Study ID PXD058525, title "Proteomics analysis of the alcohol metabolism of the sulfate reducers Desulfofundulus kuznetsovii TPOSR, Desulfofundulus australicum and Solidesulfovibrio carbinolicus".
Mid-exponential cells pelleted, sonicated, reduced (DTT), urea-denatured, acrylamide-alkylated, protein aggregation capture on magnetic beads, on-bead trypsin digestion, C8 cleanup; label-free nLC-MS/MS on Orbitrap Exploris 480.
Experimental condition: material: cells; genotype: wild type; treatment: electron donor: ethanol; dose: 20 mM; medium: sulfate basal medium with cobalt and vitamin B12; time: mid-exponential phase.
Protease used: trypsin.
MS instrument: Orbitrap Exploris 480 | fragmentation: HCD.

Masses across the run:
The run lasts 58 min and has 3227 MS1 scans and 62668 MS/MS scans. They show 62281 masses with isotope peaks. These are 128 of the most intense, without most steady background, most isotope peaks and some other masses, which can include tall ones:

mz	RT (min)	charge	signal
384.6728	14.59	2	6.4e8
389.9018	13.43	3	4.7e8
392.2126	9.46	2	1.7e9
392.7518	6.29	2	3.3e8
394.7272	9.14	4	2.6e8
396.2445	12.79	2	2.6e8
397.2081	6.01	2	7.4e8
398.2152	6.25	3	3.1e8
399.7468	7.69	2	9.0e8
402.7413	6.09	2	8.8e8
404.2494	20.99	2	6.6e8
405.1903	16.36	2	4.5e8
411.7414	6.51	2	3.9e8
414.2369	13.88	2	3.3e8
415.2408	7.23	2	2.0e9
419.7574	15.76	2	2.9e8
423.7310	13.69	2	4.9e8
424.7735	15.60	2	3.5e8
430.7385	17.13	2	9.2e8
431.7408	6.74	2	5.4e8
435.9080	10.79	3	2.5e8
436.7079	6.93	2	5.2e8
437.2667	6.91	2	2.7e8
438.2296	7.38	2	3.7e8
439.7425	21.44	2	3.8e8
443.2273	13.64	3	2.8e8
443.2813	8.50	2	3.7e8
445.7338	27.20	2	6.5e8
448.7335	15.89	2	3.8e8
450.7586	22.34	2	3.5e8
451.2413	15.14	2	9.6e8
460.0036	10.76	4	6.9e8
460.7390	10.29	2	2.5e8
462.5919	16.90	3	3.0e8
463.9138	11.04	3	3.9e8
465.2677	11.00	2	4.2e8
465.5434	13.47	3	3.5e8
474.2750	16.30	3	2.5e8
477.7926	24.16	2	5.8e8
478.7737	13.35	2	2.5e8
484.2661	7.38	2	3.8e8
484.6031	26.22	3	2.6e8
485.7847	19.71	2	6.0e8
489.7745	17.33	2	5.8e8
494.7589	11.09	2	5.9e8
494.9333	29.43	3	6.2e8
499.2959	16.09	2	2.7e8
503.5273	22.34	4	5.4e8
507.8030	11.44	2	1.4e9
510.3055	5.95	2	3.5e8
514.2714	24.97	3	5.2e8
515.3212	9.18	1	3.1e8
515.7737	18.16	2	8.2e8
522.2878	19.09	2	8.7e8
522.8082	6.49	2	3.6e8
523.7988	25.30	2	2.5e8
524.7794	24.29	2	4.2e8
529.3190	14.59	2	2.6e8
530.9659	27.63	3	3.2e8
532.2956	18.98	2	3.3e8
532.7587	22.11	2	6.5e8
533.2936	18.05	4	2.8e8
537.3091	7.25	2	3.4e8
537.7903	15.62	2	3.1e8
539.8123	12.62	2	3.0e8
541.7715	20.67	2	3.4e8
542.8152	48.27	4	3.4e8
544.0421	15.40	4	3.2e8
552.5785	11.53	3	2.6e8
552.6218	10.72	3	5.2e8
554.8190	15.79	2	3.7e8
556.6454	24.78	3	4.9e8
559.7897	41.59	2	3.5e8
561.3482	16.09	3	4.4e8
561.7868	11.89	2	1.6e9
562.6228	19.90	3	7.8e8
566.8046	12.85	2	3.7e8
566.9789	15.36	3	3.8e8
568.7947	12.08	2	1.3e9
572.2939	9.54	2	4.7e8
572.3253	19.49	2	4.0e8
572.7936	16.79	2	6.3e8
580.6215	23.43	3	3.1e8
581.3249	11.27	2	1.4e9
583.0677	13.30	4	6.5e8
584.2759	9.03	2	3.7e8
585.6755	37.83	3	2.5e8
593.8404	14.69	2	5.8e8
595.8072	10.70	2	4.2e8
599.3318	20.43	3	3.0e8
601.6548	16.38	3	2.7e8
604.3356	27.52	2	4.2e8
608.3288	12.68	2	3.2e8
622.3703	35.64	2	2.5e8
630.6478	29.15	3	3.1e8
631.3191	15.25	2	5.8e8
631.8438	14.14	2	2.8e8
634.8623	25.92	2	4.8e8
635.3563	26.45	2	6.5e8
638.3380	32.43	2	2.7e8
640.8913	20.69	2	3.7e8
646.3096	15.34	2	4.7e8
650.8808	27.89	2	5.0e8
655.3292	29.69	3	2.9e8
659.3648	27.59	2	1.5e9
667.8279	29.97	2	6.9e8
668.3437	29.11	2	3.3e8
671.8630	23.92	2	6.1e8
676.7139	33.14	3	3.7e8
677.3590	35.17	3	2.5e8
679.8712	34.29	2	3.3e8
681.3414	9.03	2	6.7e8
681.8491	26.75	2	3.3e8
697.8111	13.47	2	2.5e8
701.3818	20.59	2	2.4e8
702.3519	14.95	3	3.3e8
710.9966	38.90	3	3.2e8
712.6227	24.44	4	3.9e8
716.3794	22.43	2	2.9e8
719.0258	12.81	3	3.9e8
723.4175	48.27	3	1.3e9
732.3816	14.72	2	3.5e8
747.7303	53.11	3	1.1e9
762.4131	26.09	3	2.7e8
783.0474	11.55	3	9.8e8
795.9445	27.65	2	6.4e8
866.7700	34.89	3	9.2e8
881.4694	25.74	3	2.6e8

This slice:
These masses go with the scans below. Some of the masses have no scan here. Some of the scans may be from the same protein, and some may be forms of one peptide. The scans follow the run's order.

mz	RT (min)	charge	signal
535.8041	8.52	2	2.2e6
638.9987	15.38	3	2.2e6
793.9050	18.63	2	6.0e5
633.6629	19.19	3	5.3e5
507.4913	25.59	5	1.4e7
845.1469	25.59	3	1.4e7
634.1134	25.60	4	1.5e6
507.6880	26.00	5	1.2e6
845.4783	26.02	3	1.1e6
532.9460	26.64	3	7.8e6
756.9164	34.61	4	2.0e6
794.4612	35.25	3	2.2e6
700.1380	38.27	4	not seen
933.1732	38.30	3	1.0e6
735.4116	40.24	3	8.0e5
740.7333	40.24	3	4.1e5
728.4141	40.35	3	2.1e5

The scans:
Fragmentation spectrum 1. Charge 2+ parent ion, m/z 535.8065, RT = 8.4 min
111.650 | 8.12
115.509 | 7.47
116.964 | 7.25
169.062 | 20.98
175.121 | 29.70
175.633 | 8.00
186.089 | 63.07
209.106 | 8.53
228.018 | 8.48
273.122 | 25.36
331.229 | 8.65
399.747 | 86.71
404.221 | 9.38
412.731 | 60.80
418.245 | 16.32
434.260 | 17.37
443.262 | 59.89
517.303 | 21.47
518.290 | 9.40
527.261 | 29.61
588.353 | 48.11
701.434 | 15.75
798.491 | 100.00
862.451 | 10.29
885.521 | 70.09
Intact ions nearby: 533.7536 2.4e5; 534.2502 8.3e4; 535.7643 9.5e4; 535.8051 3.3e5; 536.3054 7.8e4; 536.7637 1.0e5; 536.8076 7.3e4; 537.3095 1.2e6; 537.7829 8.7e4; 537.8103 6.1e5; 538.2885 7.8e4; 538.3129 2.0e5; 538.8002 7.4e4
Top hit: GQSPLAVKDR
Reliability: confident, 99%
Annotation:
- b2-NH3, 169.062
- y1, 175.121
- b2, 186.089
- b3, 273.122
- y7++, 399.747
- y3, 418.245
- y8-H2O++, 434.260
- y8++, 443.262
- y5, 588.353
- y6, 701.434
- y7, 798.491
- y8, 885.521

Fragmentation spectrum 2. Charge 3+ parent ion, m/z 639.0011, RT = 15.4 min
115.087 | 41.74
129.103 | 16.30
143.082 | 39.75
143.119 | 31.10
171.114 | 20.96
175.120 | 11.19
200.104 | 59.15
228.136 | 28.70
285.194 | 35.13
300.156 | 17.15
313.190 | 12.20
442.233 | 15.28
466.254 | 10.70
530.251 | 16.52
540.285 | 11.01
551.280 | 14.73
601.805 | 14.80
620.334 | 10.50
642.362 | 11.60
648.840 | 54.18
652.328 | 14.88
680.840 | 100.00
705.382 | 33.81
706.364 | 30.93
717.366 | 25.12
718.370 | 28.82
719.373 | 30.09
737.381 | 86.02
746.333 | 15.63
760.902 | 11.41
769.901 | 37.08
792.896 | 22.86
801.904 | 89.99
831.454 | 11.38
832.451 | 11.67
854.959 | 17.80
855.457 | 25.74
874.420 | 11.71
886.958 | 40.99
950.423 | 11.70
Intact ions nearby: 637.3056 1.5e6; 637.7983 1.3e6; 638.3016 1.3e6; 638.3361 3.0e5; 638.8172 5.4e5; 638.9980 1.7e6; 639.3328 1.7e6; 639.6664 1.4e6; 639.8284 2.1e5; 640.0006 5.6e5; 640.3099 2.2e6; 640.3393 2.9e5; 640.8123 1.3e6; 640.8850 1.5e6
Top hit: AAGLELGTTGGIKTDAHM(ox)R
Reliability: confident, 99%
Annotation:
- a2, 115.087
- b2, 143.082
- internal GL-CO, 143.119
- internal GL, 171.114
- y1, 175.120
- b3, 200.104
- internal GGI, 228.136
- a4, 285.194
- internal GLE, 300.156
- b4, 313.190
- b5, 442.233
- y4-CH4SO, 466.254
- y4, 530.251
- y10++, 551.280
- y11++, 601.805
- y12-CH4SO++, 620.334
- y13-CH4SO++, 648.840
- y12++, 652.328
- y13++, 680.840
- y14-CH4SO++, 705.382
- y14++, 737.381
- y6, 746.333
- y15-CH4SO++, 769.901
- y15-H2O++, 792.896
- y15++, 801.904
- y17-CH4SO++, 854.959
- y17-CH4SO++ iso1, 855.457
- y7, 874.420
- y17++, 886.958

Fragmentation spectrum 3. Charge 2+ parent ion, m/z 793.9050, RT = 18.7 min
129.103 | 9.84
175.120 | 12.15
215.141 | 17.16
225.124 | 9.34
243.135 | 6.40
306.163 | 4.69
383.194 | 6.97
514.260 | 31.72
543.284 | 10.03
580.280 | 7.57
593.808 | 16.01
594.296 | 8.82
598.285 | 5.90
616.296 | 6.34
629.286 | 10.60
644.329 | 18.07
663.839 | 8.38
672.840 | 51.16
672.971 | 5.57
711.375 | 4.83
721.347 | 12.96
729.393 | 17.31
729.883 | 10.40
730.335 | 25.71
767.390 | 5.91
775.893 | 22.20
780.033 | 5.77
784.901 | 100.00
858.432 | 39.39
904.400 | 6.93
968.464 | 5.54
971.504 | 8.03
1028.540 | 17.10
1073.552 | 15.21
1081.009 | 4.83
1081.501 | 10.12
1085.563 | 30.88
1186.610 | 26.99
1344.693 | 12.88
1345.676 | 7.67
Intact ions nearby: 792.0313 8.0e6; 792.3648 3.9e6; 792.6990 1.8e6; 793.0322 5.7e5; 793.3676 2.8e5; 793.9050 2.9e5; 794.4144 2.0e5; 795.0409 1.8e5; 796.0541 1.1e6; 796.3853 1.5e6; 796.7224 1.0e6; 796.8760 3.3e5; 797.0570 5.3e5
Top hit: ELGTTGGIKTDAHMR
Reliability: confident, 99%
Annotation:
- y1, 175.120
- a2, 215.141
- b2-H2O, 225.124
- b2, 243.135
- y2, 306.163
- b4-H2O, 383.194
- y4, 514.260
- y10++, 543.284
- y11++, 593.808
- b7-H2O, 598.285
- b7, 616.296
- y5, 629.286
- y12++, 644.329
- y13-H2O++, 663.839
- y13++, 672.840
- b8-H2O, 711.375
- y14++, 729.393
- y6, 730.335
- precursor-H2O++, 784.901
- y7, 858.432
- y8, 971.504
- y9, 1028.540
- b11, 1073.552
- y10, 1085.563
- y11, 1186.610
- y13, 1344.693

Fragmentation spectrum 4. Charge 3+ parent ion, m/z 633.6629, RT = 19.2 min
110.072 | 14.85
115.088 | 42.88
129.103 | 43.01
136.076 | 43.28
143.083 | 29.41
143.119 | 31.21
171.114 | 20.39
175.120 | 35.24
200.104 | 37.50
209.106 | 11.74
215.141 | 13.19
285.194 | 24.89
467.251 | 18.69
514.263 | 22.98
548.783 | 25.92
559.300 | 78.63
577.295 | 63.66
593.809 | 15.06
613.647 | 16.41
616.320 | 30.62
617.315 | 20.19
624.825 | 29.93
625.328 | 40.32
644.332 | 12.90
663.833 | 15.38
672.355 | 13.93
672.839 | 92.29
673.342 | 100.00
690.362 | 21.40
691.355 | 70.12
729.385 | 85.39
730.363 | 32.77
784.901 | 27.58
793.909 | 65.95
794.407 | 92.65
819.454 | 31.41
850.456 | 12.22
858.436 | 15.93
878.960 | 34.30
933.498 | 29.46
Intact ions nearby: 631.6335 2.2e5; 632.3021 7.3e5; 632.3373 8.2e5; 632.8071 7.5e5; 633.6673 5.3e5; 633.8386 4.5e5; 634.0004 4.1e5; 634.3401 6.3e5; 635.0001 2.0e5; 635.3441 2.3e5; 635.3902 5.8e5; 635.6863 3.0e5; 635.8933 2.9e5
Against scan 2, the neutral mass is about 16.01 Da lighter. Shared peaks include that scan's b2, b3 and y1. Moved by the same mass, divided by the ion's charge: that scan's y11++ to 593.809, y12++ to 644.332, y13++ to 672.839, y14++ to 729.385, y15++ to 793.909.
Top hit: AAGLELGTTGGIKTDAHMR
Reliability: fairly confident, 90%
Annotation:
- imm H, 110.072
- a2, 115.088
- b2, 143.083
- y1, 175.120
- b3, 200.104
- y4, 514.263
- y11++, 593.809
- y12++, 644.332
- y13-H2O++, 663.833
- y13++, 672.839
- y13++ iso1, 673.342
- y14++, 729.385
- y15-H2O++, 784.901
- y15++, 793.909
- y15++ iso1, 794.407
- y16++, 850.456
- y7, 858.436
- y17++, 878.960

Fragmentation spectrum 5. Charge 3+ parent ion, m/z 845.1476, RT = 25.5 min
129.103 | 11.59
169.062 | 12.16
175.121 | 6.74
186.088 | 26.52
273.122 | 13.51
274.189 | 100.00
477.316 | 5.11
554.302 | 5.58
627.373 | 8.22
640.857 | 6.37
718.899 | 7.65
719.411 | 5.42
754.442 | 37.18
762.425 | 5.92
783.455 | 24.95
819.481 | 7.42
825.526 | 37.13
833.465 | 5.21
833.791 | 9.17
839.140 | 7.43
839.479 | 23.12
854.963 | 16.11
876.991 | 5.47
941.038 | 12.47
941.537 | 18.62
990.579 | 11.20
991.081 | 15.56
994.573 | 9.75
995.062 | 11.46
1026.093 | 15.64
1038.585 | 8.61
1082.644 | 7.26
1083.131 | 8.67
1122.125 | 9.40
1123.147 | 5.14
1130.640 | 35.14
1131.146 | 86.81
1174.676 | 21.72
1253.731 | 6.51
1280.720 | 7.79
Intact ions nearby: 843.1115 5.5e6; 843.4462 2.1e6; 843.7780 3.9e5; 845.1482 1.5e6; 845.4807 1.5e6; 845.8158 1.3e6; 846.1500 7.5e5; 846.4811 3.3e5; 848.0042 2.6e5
Against scan 1, the neutral mass is about 1462.82 Da heavier. Recurring here: scan 1's b2, b3 and y1. Moved by the same mass, divided by the ion's charge: that scan's y7++ to 1131.146 (y20++ here), y8++ to 1174.676 (y21++ here).
Top hit: GQSPLAVKDRLDNGEKPLLLDVR
Reliability: confident, 99%
Annotation:
- b2-NH3, 169.062
- y1, 175.121
- b2, 186.088
- b3, 273.122
- y2, 274.189
- y8++, 477.316
- b6, 554.302
- y11++, 627.373
- b12++, 640.857
- y20+++, 754.442
- y21+++, 783.455
- y14++, 819.481
- y7, 825.526
- precursor-H2O+++, 839.140
- precursor-NH3+++, 839.479
- b16++, 854.963
- y15++, 876.991
- y16++, 941.038
- y16++ iso1, 941.537
- y17++, 990.579
- y17++ iso1, 991.081
- y18++, 1026.093
- b21-NH3++, 1122.125
- b21++, 1130.640
- y20++, 1131.146
- y21++, 1174.676
- y11, 1253.731
- b12, 1280.720

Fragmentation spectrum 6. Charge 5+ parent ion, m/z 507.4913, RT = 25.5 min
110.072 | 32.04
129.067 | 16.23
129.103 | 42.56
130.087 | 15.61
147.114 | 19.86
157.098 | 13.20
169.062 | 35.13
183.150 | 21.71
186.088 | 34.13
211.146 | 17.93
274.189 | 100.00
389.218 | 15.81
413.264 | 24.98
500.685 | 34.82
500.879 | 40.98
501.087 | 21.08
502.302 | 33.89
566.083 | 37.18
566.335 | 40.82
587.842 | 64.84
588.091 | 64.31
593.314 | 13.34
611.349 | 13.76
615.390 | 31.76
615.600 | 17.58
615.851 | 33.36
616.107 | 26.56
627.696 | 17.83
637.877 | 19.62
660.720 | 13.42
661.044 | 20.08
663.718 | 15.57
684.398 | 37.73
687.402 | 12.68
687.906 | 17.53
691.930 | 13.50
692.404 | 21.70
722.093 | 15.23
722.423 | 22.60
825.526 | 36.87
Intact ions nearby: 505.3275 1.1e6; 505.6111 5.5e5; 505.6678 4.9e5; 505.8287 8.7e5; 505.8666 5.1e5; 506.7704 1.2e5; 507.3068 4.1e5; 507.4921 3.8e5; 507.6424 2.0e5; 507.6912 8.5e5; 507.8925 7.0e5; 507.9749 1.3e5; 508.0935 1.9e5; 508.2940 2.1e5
Same neutral mass as scan 5, in a different charge state and at about the same time. Shared peaks include scan 5's b2, y2 and y7.
Top hit: GQSPLAVKDRLDNGEKPLLLDVR
Reliability: fairly confident, 90%
Annotation:
- b2-NH3, 169.062
- b2, 186.088
- y2, 274.189
- y3, 389.218
- y7++, 413.264
- y4, 502.302
- y5, 615.390
- y16+++, 627.696
- y17+++, 660.720
- y18+++, 684.398
- y19+++, 722.093
- y19+++ iso1, 722.423
- y7, 825.526

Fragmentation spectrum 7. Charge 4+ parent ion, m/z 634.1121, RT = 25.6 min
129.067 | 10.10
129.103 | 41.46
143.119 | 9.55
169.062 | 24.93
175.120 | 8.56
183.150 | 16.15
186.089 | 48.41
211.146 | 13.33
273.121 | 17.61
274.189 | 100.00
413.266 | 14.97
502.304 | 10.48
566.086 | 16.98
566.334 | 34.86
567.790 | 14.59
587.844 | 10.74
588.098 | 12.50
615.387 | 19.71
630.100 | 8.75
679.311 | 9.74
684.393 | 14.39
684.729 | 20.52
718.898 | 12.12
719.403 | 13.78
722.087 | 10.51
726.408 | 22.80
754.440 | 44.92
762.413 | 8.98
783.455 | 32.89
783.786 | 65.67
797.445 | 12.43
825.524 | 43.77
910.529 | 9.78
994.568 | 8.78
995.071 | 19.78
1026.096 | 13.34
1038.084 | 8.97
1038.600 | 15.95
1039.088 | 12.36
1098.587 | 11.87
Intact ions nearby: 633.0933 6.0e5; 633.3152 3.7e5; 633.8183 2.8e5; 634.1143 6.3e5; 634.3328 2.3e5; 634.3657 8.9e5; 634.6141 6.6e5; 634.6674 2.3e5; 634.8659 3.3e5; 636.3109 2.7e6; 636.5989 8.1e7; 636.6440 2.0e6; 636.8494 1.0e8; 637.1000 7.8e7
The same neutral mass as scan 6, at another charge and at about the same time. The peaks in common include scan 6's b2, y2, y4, y5, y7, y7++, y18+++ and y19+++.
Top hit: GQSPLAVKDRLDNGEKPLLLDVR
Reliability: fairly confident, 90%
Annotation:
- b2-NH3, 169.062
- y1, 175.120
- internal PL-CO, 183.150
- b2, 186.089
- internal PL, 211.146
- b3, 273.121
- y2, 274.189
- y7++, 413.266
- y4, 502.304
- y20++++, 566.086
- y20++++ iso1, 566.334
- y21++++, 587.844
- y21++++ iso1, 588.098
- y5, 615.387
- y18+++, 684.393
- y18+++ iso1, 684.729
- y19+++, 722.087
- y20+++, 754.440
- y21+++, 783.455
- y21+++ iso1, 783.786
- y7, 825.524
- y18++, 1026.096

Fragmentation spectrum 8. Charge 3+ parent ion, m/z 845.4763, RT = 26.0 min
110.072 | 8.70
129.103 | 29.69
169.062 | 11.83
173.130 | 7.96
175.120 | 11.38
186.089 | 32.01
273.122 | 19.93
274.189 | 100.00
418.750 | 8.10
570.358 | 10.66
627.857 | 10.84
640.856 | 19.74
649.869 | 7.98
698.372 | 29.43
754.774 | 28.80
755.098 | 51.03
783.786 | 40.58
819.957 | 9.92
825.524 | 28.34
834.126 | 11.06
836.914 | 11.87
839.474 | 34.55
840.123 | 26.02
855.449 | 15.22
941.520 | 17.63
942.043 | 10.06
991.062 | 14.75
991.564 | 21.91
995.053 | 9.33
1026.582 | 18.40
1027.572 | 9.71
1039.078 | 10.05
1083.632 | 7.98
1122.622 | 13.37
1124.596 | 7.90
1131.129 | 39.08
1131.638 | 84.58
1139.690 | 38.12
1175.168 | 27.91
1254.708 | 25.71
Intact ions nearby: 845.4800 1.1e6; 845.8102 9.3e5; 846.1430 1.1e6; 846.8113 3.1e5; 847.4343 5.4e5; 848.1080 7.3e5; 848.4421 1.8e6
Relative to scan 5, the neutral mass is about 0.99 Da heavier. Shared peaks include scan 5's b2, b3, b12++, y1, y2 and y7. Shifted by that mass, divided by the ion's charge: scan 5's b16++ to 855.449, b21++ to 1131.129, y11 to 1254.708, y11++ to 627.857, y14++ to 819.957.
Top hit: GQSPLAVKDRLDN(deam)GEKPLLLDVR
Reliability: confident, 99%
Annotation:
- b2-NH3, 169.062
- y1, 175.120
- b2, 186.089
- b3, 273.122
- y2, 274.189
- y11++, 627.857
- b12++, 640.856
- b13++, 698.372
- y20+++, 754.774
- y14++, 819.957
- y7, 825.524
- precursor-H2O+++, 839.474
- b16++, 855.449
- y16++, 941.520
- y17++, 991.062
- y17++ iso1, 991.564
- y18++, 1026.582
- b21++, 1131.129
- y20++, 1131.638
- y10, 1139.690
- y21++, 1175.168
- y11, 1254.708

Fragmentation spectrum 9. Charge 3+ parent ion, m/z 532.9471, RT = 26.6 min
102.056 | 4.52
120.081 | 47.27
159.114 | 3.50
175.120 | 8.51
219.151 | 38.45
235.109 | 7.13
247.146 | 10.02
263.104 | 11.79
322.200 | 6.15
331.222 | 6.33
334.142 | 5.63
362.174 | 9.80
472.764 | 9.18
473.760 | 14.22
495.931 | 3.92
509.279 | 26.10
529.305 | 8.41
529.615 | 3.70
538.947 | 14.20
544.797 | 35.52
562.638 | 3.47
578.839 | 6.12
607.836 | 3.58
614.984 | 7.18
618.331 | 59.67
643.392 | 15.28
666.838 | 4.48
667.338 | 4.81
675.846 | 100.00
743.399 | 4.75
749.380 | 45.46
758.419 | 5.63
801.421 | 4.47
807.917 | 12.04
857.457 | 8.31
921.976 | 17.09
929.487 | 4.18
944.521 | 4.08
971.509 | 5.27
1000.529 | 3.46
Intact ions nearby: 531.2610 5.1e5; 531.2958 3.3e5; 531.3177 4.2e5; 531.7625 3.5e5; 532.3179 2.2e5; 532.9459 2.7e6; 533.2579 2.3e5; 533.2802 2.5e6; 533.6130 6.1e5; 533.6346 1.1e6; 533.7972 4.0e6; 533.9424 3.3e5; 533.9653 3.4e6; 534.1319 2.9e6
Top hit: VFDFAAGATGLSERR
Reliability: confident, 99%
Annotation:
- imm E, 102.056
- imm F, 120.081
- y1, 175.120
- a2, 219.151
- internal FD-CO, 235.109
- b2, 247.146
- internal FD, 263.104
- y2, 331.222
- internal DFA, 334.142
- b3, 362.174
- y9++, 473.760
- y10++, 509.279
- y11++, 544.797
- y12++, 618.331
- y13-H2O++, 666.838
- y13-NH3++, 667.338
- y13++, 675.846
- y14++, 749.380
- y7-NH3, 801.421
- y9-NH3, 929.487
- y10-NH3, 1000.529

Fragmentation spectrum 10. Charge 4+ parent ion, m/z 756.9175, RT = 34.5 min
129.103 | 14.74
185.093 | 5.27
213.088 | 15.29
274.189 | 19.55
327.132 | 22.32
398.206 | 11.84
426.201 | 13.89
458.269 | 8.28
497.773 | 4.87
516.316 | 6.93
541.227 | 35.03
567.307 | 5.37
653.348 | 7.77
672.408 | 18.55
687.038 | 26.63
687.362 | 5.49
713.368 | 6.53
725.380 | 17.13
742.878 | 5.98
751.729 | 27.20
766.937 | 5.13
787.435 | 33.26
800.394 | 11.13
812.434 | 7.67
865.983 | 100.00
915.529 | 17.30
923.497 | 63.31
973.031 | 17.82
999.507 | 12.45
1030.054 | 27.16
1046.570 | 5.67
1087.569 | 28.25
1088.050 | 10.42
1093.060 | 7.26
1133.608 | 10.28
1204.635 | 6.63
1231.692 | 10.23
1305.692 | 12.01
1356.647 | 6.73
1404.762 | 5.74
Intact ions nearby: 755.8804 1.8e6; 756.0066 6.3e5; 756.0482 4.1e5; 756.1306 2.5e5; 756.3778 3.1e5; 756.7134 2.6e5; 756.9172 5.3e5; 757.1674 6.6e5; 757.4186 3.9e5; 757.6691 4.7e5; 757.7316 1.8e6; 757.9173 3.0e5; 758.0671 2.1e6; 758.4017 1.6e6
Top hit: AREAGIDVVTALNASPDIPGFMGAKPIVSK
Reliability: tentative, 60%
Annotation:
- y1-H2O, 129.103
- b8-NH3++, 398.206
- b10-H2O++, 497.773
- b7, 713.368
- b8, 812.434
- y12, 1231.692

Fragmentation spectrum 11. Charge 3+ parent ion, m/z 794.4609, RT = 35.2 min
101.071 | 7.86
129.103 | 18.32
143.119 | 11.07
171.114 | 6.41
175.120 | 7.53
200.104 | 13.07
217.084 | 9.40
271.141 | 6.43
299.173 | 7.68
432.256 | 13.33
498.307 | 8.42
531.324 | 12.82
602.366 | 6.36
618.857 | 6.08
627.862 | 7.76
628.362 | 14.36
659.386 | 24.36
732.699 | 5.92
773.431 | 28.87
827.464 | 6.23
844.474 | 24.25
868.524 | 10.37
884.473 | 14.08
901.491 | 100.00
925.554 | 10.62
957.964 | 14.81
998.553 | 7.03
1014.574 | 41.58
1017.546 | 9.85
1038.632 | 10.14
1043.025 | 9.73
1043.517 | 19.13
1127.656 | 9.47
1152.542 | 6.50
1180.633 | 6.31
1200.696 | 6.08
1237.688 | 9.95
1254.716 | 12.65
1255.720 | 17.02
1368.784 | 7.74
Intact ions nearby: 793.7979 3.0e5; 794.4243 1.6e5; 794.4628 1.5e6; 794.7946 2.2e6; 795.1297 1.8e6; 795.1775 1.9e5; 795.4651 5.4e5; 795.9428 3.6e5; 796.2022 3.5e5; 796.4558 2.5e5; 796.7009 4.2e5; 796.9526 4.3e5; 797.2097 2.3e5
Top hit: AKGAAVLTGVGISEILGANGAVTGVR
Reliability: confident, 98%
Annotation:
- internal AV-CO, 143.119
- internal AV, 171.114
- y1, 175.120
- internal GAA, 200.104
- internal SE, 217.084
- internal GAAV, 299.173
- y4, 432.256
- b6, 498.307
- y5, 531.324
- y6, 602.366
- b14-H2O++, 618.857
- b14++, 627.862
- y7, 659.386
- y8, 773.431
- y9, 844.474
- b10, 868.524
- y10-NH3, 884.473
- y10, 901.491
- b11, 925.554
- y11, 1014.574
- b12, 1038.632
- y12, 1127.656
- b14-NH3, 1237.688
- b14, 1254.716
- b14 iso1, 1255.720

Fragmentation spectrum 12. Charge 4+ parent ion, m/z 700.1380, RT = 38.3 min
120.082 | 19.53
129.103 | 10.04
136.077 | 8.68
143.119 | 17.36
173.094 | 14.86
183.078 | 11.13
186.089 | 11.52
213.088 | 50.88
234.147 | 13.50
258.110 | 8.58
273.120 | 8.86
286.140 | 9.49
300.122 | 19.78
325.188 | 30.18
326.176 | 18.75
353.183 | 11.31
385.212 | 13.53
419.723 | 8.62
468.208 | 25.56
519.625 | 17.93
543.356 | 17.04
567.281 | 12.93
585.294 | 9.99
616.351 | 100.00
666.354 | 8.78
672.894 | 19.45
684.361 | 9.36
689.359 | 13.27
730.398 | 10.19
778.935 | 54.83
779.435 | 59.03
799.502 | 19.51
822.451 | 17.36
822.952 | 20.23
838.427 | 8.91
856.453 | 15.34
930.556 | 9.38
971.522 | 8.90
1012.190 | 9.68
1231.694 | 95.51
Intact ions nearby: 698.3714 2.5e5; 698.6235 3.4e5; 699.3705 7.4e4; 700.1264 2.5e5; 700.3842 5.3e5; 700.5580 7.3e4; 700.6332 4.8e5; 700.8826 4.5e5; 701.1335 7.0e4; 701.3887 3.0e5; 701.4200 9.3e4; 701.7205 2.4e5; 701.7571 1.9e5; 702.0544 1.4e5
Top hit: EAGIDVVTALNASPDIPGFMGAKPIVSK
Reliability: fairly confident, 90%
Annotation:
- imm F, 120.082
- y1-H2O, 129.103
- a2, 173.094
- b2-H2O, 183.078
- internal NA, 186.089
- internal PD, 213.088
- y2, 234.147
- b3, 258.110
- internal NAS, 273.120
- internal GID, 286.140
- internal SPD, 300.122
- internal PDI, 326.176
- b4-H2O, 353.183
- internal GIDV, 385.212
- b5-H2O, 468.208
- y15+++, 519.625
- y5, 543.356
- b6-H2O, 567.281
- b6, 585.294
- y12++, 616.351
- b7-H2O, 666.354
- y13++, 672.894
- b7, 684.361
- y15++, 778.935
- y15++ iso1, 779.435
- y8, 799.502
- y16++, 822.451
- y16++ iso1, 822.952
- b9, 856.453
- y9, 930.556
- y12, 1231.694

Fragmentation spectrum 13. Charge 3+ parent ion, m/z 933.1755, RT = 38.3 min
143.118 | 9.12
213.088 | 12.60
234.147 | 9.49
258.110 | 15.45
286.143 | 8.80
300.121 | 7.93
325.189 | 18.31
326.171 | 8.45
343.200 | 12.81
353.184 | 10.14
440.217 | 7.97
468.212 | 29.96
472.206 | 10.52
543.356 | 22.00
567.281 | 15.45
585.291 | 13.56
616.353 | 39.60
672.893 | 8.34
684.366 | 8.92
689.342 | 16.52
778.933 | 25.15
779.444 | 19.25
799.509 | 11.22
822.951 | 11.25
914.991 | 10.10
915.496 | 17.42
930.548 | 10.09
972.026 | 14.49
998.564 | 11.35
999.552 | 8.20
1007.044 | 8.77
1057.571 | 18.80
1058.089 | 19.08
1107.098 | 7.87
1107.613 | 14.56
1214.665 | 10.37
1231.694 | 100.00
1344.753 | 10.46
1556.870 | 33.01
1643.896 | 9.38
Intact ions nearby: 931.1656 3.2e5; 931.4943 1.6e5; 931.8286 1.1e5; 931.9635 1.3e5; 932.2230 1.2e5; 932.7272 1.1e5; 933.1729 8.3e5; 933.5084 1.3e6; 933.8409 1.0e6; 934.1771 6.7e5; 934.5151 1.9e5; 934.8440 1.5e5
Same neutral mass as scan 12, in a different charge state and at about the same time. The peaks in common include scan 12's y2, y5, y8, y9, y12, y12++, y13++ and y15++.
Top hit: EAGIDVVTALNASPDIPGFMGAKPIVSK
Reliability: fairly confident, 90%
Annotation:
- internal PD, 213.088
- y2, 234.147
- b3, 258.110
- internal GID, 286.143
- internal SPD, 300.121
- internal PDI, 326.171
- b4-H2O, 353.184
- b5-H2O, 468.212
- y5, 543.356
- b6-H2O, 567.281
- b6, 585.291
- y12++, 616.353
- y13++, 672.893
- b7, 684.366
- y15++, 778.933
- y8, 799.509
- y18++, 914.991
- y18++ iso1, 915.496
- y9, 930.548
- y20++, 1007.044
- y21++, 1057.571
- y22++, 1107.098
- y12-NH3, 1214.665
- y12, 1231.694
- y15, 1556.870
- y16, 1643.896

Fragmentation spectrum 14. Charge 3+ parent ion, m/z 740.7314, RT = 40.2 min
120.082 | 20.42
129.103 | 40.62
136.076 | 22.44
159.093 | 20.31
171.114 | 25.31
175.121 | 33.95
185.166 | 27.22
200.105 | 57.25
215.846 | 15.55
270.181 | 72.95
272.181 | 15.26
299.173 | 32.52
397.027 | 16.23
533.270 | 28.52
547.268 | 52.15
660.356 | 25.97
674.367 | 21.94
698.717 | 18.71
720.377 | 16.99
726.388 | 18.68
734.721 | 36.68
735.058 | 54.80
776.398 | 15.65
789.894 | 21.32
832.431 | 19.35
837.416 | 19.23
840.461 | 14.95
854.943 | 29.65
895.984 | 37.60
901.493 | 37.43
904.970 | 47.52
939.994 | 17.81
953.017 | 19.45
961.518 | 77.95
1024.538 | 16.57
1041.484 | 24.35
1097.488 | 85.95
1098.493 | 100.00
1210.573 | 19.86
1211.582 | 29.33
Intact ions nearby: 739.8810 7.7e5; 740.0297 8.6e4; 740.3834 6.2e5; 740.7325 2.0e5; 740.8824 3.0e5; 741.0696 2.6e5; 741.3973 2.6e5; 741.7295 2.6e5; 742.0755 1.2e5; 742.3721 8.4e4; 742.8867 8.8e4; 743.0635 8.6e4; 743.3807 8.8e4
Top hit: GAAVLTGVGISEILGANGAVTGVR and a calcium ion in place of two protons (+37.947 Da), position not fixed by the fragments
Reliability: tentative, 40%
Annotation:
- y1, 175.121
- b3, 200.105
- internal VGI, 270.181
- b4, 299.173
- y21+++, 674.367
- precursor-NH3+++, 735.058
- y16++, 776.398
- y10, 901.493
- y19++, 904.970
- y20++, 961.518

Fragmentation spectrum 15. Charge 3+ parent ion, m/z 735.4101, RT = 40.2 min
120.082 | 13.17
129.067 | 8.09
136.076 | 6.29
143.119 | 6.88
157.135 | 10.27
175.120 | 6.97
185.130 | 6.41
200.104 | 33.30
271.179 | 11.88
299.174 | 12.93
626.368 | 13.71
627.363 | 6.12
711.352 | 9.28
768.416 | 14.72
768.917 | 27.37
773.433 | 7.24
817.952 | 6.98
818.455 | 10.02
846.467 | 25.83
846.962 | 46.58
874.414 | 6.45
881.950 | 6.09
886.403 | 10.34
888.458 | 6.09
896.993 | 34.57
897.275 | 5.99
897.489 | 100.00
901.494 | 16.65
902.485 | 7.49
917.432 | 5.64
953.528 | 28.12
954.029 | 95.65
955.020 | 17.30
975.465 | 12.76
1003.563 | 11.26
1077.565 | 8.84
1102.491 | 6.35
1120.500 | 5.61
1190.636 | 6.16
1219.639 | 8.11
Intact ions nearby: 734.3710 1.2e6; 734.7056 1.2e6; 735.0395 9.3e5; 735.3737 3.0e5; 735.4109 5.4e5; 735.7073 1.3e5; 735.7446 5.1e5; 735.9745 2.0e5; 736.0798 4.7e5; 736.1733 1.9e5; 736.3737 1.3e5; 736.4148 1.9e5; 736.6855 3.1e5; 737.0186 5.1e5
Against scan 11, the neutral mass is about 177.15 Da lighter. Recurring here: that scan's y1, y8 and y10. Moved by the same mass: that scan's b14 to 1077.565 (b12 here).
Top hit: GAAVLTGVGISEILGANGAVTGVR, carrying a sodium ion in place of a proton (+21.982 Da) at an undetermined site
Reliability: fairly confident, 90%
Annotation:
- b2, 129.067
- y1, 175.120
- b3, 200.104
- a4, 271.179
- b4, 299.174
- y16++, 768.416
- y8, 773.433
- y17++, 817.952
- y17++ iso1, 818.455
- y18++, 846.467
- y18++ iso1, 846.962
- y19++, 896.993
- y10, 901.494
- y20++, 953.528
- b12, 1077.565
- b13, 1190.636

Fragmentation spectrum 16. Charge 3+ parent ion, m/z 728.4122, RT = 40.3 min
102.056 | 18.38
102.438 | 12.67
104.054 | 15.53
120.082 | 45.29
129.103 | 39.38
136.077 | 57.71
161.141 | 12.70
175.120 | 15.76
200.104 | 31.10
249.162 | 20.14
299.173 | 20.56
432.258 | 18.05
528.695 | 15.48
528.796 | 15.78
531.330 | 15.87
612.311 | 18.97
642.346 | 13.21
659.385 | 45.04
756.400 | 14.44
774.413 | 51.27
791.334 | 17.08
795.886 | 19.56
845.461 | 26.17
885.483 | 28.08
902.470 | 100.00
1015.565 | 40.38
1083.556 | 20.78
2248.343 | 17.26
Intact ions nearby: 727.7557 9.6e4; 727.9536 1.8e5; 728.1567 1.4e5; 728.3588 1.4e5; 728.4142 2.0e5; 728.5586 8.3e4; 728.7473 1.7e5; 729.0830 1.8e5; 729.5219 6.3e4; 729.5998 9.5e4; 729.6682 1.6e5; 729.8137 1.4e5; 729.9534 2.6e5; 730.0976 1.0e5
Relative to scan 15, this peptide measures about 20.99 Da lighter. Recurring here: scan 15's b3, b4 and y1.
Top hit: GAAVLTGVGISEILGAN(deam)GAVTGVR
Reliability: fairly confident, 90%
Annotation:
- imm E, 102.056
- y1, 175.120
- b3, 200.104
- b4, 299.173
- y4, 432.258
- y5, 531.330
- y7, 659.385
- y8-H2O, 756.400
- y8, 774.413
- y9, 845.461
- y10, 902.470
- y11, 1015.565

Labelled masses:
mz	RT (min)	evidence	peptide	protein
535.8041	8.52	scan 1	GQSPLAVKDR	Pyridine nucleotide-disulfide oxidoreductase (A0A4P6HL50)
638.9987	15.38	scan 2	AAGLELGTTGGIKTDAHM(ox)R	Pyridine nucleotide-disulfide oxidoreductase (A0A4P6HL50)
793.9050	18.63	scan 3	ELGTTGGIKTDAHMR	Pyridine nucleotide-disulfide oxidoreductase (A0A4P6HL50)
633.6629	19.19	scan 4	AAGLELGTTGGIKTDAHMR	Pyridine nucleotide-disulfide oxidoreductase (A0A4P6HL50)
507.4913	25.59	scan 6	GQSPLAVKDRLDNGEKPLLLDVR	Pyridine nucleotide-disulfide oxidoreductase (A0A4P6HL50)
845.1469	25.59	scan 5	GQSPLAVKDRLDNGEKPLLLDVR	Pyridine nucleotide-disulfide oxidoreductase (A0A4P6HL50)
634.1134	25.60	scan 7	GQSPLAVKDRLDNGEKPLLLDVR	Pyridine nucleotide-disulfide oxidoreductase (A0A4P6HL50)
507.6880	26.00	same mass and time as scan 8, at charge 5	GQSPLAVKDRLDN(deam)GEKPLLLDVR	Pyridine nucleotide-disulfide oxidoreductase (A0A4P6HL50)
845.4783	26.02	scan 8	GQSPLAVKDRLDN(deam)GEKPLLLDVR	Pyridine nucleotide-disulfide oxidoreductase (A0A4P6HL50)
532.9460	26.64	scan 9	VFDFAAGATGLSERR	Pyridine nucleotide-disulfide oxidoreductase (A0A4P6HL50)
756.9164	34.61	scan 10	AREAGIDVVTALNASPDIPGFMGAKPIVSK (uncertain)	Pyridine nucleotide-disulfide oxidoreductase (A0A4P6HL50), if the peptide is right
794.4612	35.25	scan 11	AKGAAVLTGVGISEILGANGAVTGVR	Pyridine nucleotide-disulfide oxidoreductase (A0A4P6HL50)
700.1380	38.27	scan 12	EAGIDVVTALNASPDIPGFMGAKPIVSK	Pyridine nucleotide-disulfide oxidoreductase (A0A4P6HL50)
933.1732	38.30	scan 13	EAGIDVVTALNASPDIPGFMGAKPIVSK	Pyridine nucleotide-disulfide oxidoreductase (A0A4P6HL50)
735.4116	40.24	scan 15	GAAVLTGVGISEILGANGAVTGVR with a sodium ion in place of a proton (+21.982 Da); the site is not settled	Pyridine nucleotide-disulfide oxidoreductase (A0A4P6HL50)
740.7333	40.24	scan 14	GAAVLTGVGISEILGANGAVTGVR plus a calcium ion in place of two protons (+37.947 Da), site not determined (only a guess)	Pyridine nucleotide-disulfide oxidoreductase (A0A4P6HL50), if the peptide is right
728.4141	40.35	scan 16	GAAVLTGVGISEILGAN(deam)GAVTGVR	Pyridine nucleotide-disulfide oxidoreductase (A0A4P6HL50)

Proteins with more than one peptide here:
- Scans 1, 2, 3, 4, 5, 6, 7, 8, 9, 11, 12, 13, 15 and 16: 8 peptides of Pyridine nucleotide-disulfide oxidoreductase (C3Y92_12115, A0A4P6HL50, Solidesulfovibrio carbinolicus). These scans cover residues 212-237, 264-282, 344-358, 361-388 and 464-486 of its 564 residues. Scans 10 and 14 may belong here too.